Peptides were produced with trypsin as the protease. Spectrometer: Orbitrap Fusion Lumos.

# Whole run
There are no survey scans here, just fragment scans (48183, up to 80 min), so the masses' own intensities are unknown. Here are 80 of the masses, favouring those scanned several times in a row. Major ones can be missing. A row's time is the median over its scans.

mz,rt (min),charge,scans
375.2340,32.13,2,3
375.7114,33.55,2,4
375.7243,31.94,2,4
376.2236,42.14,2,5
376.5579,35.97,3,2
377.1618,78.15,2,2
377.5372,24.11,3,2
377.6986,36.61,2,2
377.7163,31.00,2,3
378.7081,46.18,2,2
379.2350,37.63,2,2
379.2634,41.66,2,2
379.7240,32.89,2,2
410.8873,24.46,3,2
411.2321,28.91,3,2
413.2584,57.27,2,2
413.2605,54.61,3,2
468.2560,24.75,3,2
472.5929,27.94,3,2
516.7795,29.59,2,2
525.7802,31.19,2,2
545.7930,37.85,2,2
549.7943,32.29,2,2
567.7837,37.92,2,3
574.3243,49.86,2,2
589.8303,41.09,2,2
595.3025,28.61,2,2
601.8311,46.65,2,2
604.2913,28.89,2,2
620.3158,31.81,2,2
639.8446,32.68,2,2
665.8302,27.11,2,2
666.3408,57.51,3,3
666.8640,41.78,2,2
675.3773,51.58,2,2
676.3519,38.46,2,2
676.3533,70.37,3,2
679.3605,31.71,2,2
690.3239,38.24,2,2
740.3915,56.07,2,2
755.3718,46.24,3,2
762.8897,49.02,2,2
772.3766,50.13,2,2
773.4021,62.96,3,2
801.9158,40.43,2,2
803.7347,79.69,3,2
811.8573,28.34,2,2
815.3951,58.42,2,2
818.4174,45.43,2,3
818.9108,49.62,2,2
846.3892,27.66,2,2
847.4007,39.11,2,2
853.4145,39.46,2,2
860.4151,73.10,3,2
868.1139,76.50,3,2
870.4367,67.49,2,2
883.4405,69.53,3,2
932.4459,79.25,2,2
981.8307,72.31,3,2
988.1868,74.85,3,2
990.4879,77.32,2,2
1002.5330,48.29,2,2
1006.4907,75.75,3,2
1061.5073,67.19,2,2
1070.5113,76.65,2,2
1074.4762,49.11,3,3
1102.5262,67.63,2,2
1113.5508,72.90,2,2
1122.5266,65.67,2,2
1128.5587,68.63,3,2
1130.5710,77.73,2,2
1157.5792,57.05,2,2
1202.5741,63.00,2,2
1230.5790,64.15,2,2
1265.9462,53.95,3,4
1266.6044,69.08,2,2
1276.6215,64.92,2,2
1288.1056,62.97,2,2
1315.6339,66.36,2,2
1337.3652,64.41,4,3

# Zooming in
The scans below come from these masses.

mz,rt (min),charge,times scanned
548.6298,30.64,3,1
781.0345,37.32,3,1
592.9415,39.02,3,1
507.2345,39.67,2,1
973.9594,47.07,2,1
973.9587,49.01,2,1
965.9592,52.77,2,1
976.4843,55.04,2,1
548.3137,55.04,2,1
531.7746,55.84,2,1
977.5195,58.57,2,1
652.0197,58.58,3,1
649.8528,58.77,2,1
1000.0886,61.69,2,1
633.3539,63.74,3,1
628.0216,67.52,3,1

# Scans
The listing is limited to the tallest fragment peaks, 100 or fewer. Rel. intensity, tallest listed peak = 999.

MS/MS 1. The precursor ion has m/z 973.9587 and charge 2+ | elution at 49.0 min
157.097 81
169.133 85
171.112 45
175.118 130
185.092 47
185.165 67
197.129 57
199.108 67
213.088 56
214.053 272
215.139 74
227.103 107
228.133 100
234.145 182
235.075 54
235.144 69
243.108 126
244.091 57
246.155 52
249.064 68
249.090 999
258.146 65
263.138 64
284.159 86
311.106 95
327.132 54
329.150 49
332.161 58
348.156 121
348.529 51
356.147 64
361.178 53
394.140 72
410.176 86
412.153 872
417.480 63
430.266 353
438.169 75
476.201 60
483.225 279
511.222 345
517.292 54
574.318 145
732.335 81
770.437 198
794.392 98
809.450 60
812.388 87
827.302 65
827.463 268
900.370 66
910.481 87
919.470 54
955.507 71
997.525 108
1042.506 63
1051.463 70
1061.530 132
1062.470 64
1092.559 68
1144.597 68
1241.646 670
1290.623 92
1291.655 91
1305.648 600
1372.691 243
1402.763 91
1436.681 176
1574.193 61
Marked peaks:
157.097: VG internal
169.133: PV-CO internal
185.092: b2-CH4SO
197.129: PV internal
234.145: y2
235.075: SM[+15.9949] internal
235.144: YV-CO internal
249.090: b2
263.138: YV internal
284.159: SPV internal
311.106: M[+15.9949]Y internal
332.161: PFS internal
348.156: b3-CH4SO
394.140: b3-H2O
410.176: M[+15.9949]YV internal
412.153: b3
430.266: y4
483.225: a4
511.222: b4
517.292: y5
574.318: y6
770.437: y8
809.450: y9-H2O
827.463: y9
997.525: y11-CH4SO
1061.530: y11
1144.597: y12-CH4SO
1241.646: y13-CH4SO
1305.648: y13
1372.691: y14-CH4SO
1436.681: y14
Assignment: TM[+15.9949]YVMPFSM[+15.9949]GPVGSPVSK (very strong, 99%)

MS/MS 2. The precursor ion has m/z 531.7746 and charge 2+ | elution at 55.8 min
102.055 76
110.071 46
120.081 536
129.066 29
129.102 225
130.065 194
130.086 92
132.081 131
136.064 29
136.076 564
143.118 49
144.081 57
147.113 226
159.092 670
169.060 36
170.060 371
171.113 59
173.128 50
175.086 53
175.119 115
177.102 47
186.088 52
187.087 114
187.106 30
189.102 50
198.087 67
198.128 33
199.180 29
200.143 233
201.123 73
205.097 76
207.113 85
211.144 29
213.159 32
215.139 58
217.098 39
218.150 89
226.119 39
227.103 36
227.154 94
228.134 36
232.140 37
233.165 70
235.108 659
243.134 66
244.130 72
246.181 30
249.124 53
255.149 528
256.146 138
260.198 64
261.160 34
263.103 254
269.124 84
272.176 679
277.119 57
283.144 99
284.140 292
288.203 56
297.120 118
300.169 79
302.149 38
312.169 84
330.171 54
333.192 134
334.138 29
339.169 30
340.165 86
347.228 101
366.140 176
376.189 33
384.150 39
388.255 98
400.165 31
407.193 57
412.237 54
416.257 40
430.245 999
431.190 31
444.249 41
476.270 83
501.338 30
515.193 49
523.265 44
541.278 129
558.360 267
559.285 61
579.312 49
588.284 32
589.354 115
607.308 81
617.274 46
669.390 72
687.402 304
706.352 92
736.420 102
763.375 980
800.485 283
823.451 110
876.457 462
Marked peaks:
102.055: immonium E
120.081: immonium F
129.102: y1-H2O
130.086: y1-NH3
147.113: y1
159.092: immonium W
272.176: a2
300.169: b2
333.192: y2
334.138: GFE internal
430.245: y3
431.190: GFEP internal
541.278: y4-H2O
559.285: y4
706.352: y5
763.375: y6
876.457: y7
Assignment: WLGFEPWK (very strong, 99%)

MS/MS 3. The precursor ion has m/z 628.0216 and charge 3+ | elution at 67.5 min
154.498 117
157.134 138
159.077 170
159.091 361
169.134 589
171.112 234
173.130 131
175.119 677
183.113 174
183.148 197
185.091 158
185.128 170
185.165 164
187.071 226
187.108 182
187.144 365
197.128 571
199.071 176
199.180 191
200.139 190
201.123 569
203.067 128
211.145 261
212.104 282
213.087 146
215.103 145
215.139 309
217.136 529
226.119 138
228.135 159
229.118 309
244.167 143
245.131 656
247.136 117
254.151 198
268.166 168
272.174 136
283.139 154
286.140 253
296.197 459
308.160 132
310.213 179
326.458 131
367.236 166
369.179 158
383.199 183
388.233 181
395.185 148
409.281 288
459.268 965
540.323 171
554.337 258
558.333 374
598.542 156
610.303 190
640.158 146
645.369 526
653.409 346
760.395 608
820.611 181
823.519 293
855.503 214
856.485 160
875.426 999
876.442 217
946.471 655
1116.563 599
Marked peaks:
157.134: LA-CO internal
159.077: AD-CO internal
169.134: PV-CO internal
171.112: IG internal
175.119: y1
183.148: LP-CO internal
185.128: LA internal
187.071: AD internal
187.108: SV internal
197.128: PV internal
203.067: DS internal
211.145: LP internal
217.136: a2
245.131: b2
296.197: PVV internal
310.213: LPV internal
388.233: y3
409.281: LPVV internal
459.268: y4
554.337: b5
558.333: y5
645.369: y6
653.409: b6
760.395: y7
823.519: b8
875.426: y8
946.471: y9
1116.563: y11
Assignment: LMLPVVIGLADDSVANVR (very strong, 99%)

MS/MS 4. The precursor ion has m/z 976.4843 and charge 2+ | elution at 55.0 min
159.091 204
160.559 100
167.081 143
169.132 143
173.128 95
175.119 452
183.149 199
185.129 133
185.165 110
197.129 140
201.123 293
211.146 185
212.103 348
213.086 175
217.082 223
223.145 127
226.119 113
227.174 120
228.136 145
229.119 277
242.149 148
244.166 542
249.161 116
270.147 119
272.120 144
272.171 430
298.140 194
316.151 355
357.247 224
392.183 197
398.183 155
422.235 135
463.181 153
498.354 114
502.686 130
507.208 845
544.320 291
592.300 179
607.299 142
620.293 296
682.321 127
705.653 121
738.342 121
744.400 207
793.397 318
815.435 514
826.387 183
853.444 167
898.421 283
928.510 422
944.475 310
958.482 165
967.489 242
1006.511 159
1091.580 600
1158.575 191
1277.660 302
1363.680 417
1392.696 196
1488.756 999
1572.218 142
Marked peaks:
159.091: immonium W
175.119: y1
217.082: b2
298.140: b3-H2O
316.151: b3
398.183: PNW internal
463.181: b4
544.320: y5
744.400: y7
815.435: y8
928.510: y9
1091.580: y10
1277.660: y11
1488.756: y13
Assignment: TDVM[+15.9949]PNWYIAAEGLQAR with an M+1 precursor (strong, 90%)

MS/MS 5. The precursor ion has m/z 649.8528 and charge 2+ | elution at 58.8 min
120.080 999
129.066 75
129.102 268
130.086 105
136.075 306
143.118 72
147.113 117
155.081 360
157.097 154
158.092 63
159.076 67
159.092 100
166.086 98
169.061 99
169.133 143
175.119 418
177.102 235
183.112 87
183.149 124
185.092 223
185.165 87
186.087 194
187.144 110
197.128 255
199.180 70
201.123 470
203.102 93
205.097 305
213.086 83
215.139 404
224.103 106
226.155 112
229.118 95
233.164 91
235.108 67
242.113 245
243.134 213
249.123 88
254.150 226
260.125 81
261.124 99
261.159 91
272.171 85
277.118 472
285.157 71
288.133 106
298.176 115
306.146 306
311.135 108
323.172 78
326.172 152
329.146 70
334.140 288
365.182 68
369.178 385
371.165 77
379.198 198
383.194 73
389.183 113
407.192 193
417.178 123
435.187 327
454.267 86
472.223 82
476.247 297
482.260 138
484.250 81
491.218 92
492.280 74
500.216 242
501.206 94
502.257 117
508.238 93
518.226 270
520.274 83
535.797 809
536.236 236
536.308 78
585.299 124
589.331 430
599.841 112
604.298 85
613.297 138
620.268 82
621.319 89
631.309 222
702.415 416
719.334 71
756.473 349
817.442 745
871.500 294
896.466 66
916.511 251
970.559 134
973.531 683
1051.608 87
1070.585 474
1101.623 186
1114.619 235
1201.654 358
Marked peaks:
158.092: y1-NH3
175.119: y1
201.123: a2
229.118: b2
254.150: PGV internal
298.176: a3
326.172: b3
365.182: b4-H2O
369.178: PGVD internal
383.194: b4
454.267: a5
476.247: y4
482.260: b5
535.797: y10^2+
589.331: y5
702.415: y6
817.442: y7
916.511: y8
973.531: y9
1070.585: y10
Assignment: N[+0.9840]LPGVDILSVDR (very strong, 98%)

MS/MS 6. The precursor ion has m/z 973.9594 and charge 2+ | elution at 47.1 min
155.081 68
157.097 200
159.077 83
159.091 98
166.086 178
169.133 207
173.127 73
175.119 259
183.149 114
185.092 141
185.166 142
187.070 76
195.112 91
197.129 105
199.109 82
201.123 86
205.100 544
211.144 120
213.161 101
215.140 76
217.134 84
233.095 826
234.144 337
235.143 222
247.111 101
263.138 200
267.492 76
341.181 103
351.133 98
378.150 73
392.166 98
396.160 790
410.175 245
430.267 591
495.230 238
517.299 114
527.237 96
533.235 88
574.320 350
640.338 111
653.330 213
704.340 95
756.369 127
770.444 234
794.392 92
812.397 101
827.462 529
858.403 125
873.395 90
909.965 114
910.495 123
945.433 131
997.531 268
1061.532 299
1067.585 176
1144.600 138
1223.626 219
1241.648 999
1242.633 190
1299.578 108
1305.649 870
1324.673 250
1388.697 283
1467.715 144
The same precursor as scan 1, but 2 min earlier. A modification may sit on another residue here, which would move the fragments between the two sites. The peaks in common include that scan's y2, y4, y5, y6, y8, y9, y11 and y13.
Marked peaks:
155.081: GP internal
157.097: VG internal
169.133: PV-CO internal
185.092: SP internal
197.129: PV internal
205.100: a2
233.095: b2
234.144: y2
235.143: YV-CO internal
247.111: VM[+15.9949] internal
263.138: YV internal
341.181: PVGS internal
378.150: b3-H2O
392.166: M[+15.9949]PF internal
396.160: b3
410.175: YVM[+15.9949] internal
430.267: y4
495.230: b4
517.299: y5
574.320: y6
653.330: y13^2+
770.444: y8
827.462: y9
910.495: y10-CH4SO
997.531: y11-CH4SO
1061.532: y11
1144.600: y12-CH4SO
1241.648: y13-CH4SO
1305.649: y13
1388.697: y14-CH4SO
Assignment: TMYVM[+15.9949]PFSM[+15.9949]GPVGSPVSK (very strong, 99%)

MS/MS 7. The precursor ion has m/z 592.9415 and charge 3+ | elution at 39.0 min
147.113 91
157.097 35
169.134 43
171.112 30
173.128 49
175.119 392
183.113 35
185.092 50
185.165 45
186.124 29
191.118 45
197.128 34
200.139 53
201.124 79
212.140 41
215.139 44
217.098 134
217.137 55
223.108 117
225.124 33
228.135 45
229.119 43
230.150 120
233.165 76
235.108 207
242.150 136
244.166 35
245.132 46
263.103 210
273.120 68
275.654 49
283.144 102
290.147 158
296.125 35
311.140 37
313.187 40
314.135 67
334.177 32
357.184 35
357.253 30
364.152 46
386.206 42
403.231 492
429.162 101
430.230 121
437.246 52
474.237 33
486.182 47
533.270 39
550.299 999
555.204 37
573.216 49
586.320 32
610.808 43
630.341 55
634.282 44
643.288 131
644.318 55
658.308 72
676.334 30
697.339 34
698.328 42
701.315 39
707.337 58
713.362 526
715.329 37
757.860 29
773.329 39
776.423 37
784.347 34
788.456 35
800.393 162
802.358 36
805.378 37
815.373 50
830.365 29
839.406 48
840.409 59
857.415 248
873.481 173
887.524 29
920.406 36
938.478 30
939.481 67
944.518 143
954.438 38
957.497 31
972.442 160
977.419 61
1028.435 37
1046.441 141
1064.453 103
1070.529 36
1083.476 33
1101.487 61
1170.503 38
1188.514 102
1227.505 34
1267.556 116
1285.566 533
Marked peaks:
157.097: PS-CO internal
175.119: y1
185.092: PS internal
201.124: ID-CO internal
212.140: TK-H2O internal
229.119: ID internal
230.150: TK internal
235.108: a2
263.103: b2
273.120: y2-NH3
275.654: y4^2+
283.144: YF-CO internal
290.147: y2
296.125: PSE-H2O internal
311.140: YF internal
313.187: KPS internal
314.135: PSE internal
357.184: y5^2+
364.152: b3
386.206: y3-NH3
403.231: y3
429.162: PSED internal
474.237: b4-H2O
486.182: PSEDG internal
533.270: y4-NH3
550.299: y4
573.216: PSEDGS internal
634.282: y11-H2O^2+
643.288: y11^2+
676.334: b6
698.328: y12-H2O^2+
707.337: y12^2+
713.362: y5
757.860: y13^2+
800.393: y6
805.378: b7
815.373: y14^2+
839.406: y7-H2O
857.415: y7
920.406: b8
954.438: y8-H2O
972.442: y8
977.419: b9
1046.441: b10-H2O
1064.453: b10
1083.476: y9-H2O
1101.487: y9
1170.503: y10-H2O
1188.514: y10
1227.505: b11
1267.556: y11-H2O
1285.566: y11
Assignment: FDTKPSEDGSYFIDR (very strong, 99%)

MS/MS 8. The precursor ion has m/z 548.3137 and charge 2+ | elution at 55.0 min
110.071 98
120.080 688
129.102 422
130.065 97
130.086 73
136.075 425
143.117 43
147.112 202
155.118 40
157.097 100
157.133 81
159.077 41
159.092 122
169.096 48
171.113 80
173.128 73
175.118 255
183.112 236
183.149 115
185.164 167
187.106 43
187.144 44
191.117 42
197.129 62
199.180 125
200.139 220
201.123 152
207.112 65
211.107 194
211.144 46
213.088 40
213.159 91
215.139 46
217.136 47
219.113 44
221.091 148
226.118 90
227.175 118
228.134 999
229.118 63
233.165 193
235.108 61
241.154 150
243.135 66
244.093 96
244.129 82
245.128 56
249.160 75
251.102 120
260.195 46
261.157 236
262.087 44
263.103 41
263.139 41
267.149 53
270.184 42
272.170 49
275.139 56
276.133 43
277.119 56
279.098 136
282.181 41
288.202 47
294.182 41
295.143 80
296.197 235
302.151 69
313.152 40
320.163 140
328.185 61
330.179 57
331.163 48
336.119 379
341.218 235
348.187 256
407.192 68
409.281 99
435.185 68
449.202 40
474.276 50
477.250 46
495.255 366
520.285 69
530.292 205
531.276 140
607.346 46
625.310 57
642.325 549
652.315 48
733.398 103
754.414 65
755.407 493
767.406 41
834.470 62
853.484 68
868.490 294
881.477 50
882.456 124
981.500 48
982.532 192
Marked peaks:
120.080: immonium F
129.102: y1-H2O
130.086: y1-NH3
147.112: y1
199.180: IL-CO internal
200.139: a2
207.112: FS-CO internal
211.107: b2-NH3
227.175: IL internal
228.134: b2
235.108: FS internal
244.129: y2-NH3
261.157: y2
267.149: FF-CO internal
295.143: FF internal
313.152: y5-NH3^2+
330.179: y3-H2O
331.163: y3-NH3
341.218: b3
348.187: y3
495.255: y4
642.325: y5
755.407: y6
868.490: y7
982.532: y8
Assignment: LNILFFSNK (very strong, 99%)

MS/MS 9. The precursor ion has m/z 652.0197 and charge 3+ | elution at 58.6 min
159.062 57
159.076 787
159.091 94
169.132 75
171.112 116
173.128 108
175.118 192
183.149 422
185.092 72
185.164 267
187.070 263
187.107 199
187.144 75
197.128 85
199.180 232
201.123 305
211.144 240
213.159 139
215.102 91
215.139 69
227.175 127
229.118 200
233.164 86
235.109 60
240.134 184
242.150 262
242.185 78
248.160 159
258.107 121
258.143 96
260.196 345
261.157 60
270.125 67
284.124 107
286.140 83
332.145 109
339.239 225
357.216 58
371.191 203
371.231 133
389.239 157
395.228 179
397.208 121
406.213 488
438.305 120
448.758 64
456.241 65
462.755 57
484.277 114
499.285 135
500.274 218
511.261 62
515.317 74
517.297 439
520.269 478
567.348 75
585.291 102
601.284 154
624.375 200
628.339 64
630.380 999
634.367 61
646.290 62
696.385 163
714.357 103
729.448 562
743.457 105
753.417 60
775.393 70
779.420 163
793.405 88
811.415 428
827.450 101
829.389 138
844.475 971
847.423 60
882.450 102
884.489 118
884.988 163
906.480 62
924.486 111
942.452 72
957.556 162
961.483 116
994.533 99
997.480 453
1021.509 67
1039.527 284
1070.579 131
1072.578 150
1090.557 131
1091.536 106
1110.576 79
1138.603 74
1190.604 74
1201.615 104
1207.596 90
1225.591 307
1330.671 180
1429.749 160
Marked peaks: no assignments
Assignment: none found

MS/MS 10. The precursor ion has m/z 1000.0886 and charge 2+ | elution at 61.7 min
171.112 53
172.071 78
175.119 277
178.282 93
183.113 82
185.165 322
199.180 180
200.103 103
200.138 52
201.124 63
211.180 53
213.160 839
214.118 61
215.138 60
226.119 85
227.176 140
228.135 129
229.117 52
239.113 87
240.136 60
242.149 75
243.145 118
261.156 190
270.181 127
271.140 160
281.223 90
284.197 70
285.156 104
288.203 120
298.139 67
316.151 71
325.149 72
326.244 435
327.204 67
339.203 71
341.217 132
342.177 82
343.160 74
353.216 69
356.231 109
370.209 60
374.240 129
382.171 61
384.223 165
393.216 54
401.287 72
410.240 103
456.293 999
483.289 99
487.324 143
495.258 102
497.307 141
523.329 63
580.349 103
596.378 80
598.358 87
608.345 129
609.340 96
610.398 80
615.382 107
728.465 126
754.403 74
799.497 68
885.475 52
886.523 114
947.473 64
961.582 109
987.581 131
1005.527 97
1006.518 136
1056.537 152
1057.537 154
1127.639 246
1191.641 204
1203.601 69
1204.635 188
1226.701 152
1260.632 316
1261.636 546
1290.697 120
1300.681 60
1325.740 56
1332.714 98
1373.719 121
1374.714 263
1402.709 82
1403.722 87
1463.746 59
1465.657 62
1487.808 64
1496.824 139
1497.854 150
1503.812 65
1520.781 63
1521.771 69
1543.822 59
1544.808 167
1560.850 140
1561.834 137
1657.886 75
Marked peaks:
172.071: GGG internal
185.165: a2
213.160: b2
214.118: GGV internal
228.135: IGG internal
243.145: y2-H2O
261.156: y2
271.140: GGGV internal
284.197: IIG internal
285.156: IGGG internal
326.244: b3
341.217: LLN internal
356.231: y3-H2O
374.240: y3
487.324: y4
598.358: y5-NH3
610.398: b7
615.382: y5
728.465: y6
799.497: y7
886.523: y8
987.581: y9
1127.639: y11-CH4SO
1191.641: y11
1226.701: y12-CH4SO
1290.697: y12
1503.812: y15
1543.822: y16-NH3
1560.850: y16
Assignment: VLIIGGGVVGM[+15.9949]TSALQLLNK (very strong, 99%)

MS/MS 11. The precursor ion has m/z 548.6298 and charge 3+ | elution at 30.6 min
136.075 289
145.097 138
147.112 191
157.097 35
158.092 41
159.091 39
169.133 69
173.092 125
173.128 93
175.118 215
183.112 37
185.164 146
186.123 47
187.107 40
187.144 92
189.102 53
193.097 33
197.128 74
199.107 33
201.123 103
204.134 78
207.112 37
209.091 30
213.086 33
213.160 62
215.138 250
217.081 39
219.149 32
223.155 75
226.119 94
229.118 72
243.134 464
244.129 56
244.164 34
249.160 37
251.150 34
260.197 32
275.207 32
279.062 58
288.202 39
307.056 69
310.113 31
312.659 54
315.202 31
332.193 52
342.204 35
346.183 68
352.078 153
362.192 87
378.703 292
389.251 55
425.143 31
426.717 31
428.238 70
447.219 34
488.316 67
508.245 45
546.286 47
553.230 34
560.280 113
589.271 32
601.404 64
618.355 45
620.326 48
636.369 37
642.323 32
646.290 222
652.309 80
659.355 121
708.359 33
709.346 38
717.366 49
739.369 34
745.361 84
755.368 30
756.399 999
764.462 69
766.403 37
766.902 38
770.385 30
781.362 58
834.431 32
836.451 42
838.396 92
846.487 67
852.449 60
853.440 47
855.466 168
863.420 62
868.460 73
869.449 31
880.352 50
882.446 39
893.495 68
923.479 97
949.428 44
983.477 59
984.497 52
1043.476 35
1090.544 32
Marked peaks:
136.075: immonium Y
147.112: y1
275.207: y2
310.113: b3
389.251: y3
425.143: b4
488.316: y4
553.230: b5
601.404: y5
652.309: b6
764.462: y6
893.495: y7
1043.476: b9
Assignment: DGHDKVVEYLVNKK (strong, 90%)

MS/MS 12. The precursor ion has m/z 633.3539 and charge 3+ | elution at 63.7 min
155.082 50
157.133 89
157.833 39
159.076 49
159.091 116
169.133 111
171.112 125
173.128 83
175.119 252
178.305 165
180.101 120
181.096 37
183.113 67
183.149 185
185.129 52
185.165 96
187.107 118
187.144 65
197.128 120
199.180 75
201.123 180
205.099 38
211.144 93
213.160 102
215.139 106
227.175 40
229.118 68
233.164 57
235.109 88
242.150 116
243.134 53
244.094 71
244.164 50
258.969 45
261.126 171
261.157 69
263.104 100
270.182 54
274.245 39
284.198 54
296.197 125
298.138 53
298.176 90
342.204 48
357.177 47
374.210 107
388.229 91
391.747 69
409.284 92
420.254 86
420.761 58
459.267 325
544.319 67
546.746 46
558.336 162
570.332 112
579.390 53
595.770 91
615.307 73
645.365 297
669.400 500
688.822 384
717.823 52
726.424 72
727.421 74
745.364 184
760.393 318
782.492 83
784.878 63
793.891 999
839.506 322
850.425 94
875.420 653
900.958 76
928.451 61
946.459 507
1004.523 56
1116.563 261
Against scan 3, this peptide measures about 16.00 Da heavier. Shared peaks include that scan's y3, y4, y5, y6, y7, y8, y9 and y11. Moved by the same mass: that scan's b2 to 261.126, b5 to 570.332, b6 to 669.400, b8 to 839.506.
Marked peaks:
157.133: LA-CO internal
171.112: IG internal
175.119: y1
183.149: LP-CO internal
185.129: LA internal
185.165: VI-CO internal
187.107: SV internal
197.128: b2-CH4SO
211.144: LP internal
213.160: VI internal
242.150: GLA internal
261.126: b2
270.182: VIG internal
284.198: IGL internal
296.197: PVV internal
357.177: GLAD internal
374.210: b3
388.229: y3
459.267: y4
558.336: y5
570.332: b5
579.390: PVVIGL internal
645.365: y6
669.400: b6
760.393: y7
839.506: b8
875.420: y8
928.451: y9-H2O
946.459: y9
1116.563: y11
Assignment: LM[+15.9949]LPVVIGLADDSVANVR (very strong, 99%)

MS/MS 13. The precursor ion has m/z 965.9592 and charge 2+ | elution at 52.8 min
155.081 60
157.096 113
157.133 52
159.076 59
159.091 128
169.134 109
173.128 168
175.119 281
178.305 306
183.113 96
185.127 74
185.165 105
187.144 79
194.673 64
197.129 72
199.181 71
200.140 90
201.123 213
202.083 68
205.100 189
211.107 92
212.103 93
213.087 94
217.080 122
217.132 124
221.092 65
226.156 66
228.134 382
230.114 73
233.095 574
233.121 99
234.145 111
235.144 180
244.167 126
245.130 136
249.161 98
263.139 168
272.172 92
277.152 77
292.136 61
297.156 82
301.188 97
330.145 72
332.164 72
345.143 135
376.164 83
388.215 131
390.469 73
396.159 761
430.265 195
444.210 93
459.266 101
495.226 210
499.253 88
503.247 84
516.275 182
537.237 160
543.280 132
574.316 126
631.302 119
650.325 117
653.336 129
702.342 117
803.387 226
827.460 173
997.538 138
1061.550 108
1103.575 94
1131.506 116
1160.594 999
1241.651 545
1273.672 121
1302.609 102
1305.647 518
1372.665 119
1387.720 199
Compared with scan 1, this peptide measures about 16.00 Da lighter. Shared peaks include that scan's y2, y4, y6, y9 and y13. Shifted by that mass: that scan's b2 to 233.095, b3 to 396.159, b4 to 495.226.
Marked peaks:
205.100: a2
233.095: b2
234.145: y2
396.159: b3
430.265: y4
495.226: b4
574.316: y6
653.336: y13^2+
827.460: y9
1241.651: y13-CH4SO
1305.647: y13
Assignment: TMYVMPFSM[+15.9949]GPVGSPVSK (very strong, 99%)

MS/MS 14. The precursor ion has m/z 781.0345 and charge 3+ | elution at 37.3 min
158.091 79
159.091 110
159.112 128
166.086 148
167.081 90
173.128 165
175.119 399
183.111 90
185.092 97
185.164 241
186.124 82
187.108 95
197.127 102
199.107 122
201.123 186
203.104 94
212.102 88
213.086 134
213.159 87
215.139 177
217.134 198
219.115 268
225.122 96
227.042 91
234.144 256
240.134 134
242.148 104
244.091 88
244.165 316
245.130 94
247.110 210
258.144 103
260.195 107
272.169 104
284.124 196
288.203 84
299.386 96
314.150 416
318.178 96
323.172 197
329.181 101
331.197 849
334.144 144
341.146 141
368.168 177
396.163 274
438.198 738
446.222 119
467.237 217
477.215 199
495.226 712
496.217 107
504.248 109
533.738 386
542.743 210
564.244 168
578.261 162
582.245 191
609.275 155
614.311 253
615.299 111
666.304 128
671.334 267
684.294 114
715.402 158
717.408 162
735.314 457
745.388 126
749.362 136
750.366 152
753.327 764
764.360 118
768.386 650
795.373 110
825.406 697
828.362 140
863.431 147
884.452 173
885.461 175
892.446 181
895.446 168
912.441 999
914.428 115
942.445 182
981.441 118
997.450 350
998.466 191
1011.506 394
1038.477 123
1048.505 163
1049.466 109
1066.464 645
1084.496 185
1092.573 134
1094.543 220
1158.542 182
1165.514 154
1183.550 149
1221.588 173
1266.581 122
Marked peaks:
159.112: SV-CO internal
167.081: SP-H2O internal
185.092: SP internal
187.108: SV internal
212.102: GPG internal
213.086: DP internal
217.134: PF-CO internal
219.115: VM[+15.9949]-CO internal
234.144: y2
245.130: PF internal
247.110: VM[+15.9949] internal
284.124: PAD internal
323.172: PGPA internal
331.197: y3
334.144: SVM[+15.9949] internal
341.146: GPAD internal
368.168: a4
396.163: b4
438.198: PGPAD internal
446.222: y4
467.237: a5
477.215: b5-H2O
495.226: b5
533.738: b11-H2O^2+
542.743: b11^2+
578.261: PFSVM[+15.9949] internal
609.275: b6
614.311: y6
671.334: y7
735.314: b8-H2O
750.366: y8-H2O
753.327: b8
768.386: y8
825.406: y9
912.441: y10
997.450: b10
1011.506: y11
1066.464: b11-H2O
1094.543: y12-CH4SO
1158.542: y12
1183.550: b12
1266.581: b13-CH4SO
Assignment: SGNHVNGSPFSVM[+15.9949]VSGPGPADPSK (very strong, 99%)

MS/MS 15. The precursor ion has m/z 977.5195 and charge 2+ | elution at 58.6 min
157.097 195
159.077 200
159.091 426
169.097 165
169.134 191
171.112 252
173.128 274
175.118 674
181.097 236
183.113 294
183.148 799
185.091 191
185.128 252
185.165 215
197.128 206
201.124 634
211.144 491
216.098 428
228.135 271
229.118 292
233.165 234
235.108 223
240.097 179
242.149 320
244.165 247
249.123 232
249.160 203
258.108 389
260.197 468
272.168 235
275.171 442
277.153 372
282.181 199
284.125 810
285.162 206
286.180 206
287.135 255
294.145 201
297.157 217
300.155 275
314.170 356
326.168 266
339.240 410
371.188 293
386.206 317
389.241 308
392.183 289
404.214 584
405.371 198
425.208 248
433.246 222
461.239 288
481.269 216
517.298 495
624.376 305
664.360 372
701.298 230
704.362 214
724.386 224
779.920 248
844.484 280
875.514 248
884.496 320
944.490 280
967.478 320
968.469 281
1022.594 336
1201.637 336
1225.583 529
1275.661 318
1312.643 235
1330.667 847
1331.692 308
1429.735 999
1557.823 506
Marked peaks: no assignments
Assignment: unknown

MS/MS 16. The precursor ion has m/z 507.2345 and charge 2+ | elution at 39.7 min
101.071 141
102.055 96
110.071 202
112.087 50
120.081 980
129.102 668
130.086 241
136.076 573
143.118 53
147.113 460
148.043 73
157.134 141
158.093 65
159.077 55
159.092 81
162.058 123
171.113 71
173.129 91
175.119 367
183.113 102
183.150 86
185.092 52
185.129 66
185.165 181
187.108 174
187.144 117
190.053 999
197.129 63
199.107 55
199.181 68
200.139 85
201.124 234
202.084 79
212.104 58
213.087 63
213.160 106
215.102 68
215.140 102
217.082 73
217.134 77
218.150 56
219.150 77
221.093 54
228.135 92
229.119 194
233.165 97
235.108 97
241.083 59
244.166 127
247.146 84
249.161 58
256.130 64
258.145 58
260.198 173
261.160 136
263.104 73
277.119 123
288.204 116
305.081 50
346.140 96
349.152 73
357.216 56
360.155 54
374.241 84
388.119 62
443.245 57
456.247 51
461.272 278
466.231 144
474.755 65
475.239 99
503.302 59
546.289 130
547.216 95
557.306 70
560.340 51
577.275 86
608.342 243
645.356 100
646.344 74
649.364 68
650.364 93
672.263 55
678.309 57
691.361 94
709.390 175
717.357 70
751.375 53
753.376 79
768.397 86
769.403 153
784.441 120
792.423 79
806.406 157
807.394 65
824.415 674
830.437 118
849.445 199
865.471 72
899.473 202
Marked peaks:
120.081: immonium F
129.102: y1-H2O
130.086: y1-NH3
147.113: y1
162.058: a1
190.053: b1
241.083: b2-CH4SO
260.198: y2
305.081: b2
349.152: FSN internal
357.216: y3-NH3
374.241: y3
388.119: b3-H2O
461.272: y4
475.239: parent-CH4SO^2+
608.342: y5
709.390: y6
806.406: y7-H2O
807.394: y7-NH3
824.415: y7
Assignment: [+42.0106]-M[+15.9949]DTFSNIK (very strong, 99%)

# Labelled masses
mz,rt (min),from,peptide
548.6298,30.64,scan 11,DGHDKVVEYLVNKK
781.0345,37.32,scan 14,SGNHVNGSPFSVM[+15.9949]VSGPGPADPSK
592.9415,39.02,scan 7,FDTKPSEDGSYFIDR
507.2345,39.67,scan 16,[+42.0106]-M[+15.9949]DTFSNIK
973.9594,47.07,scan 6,TMYVM[+15.9949]PFSM[+15.9949]GPVGSPVSK
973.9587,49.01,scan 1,TM[+15.9949]YVMPFSM[+15.9949]GPVGSPVSK
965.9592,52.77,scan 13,TMYVMPFSM[+15.9949]GPVGSPVSK
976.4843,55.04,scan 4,TDVM[+15.9949]PNWYIAAEGLQAR with an M+1 precursor
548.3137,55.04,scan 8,LNILFFSNK
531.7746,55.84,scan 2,WLGFEPWK
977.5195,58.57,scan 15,not assigned
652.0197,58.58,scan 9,not assigned
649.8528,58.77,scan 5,N[+0.9840]LPGVDILSVDR
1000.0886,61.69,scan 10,VLIIGGGVVGM[+15.9949]TSALQLLNK
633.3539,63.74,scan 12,LM[+15.9949]LPVVIGLADDSVANVR
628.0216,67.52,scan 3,LMLPVVIGLADDSVANVR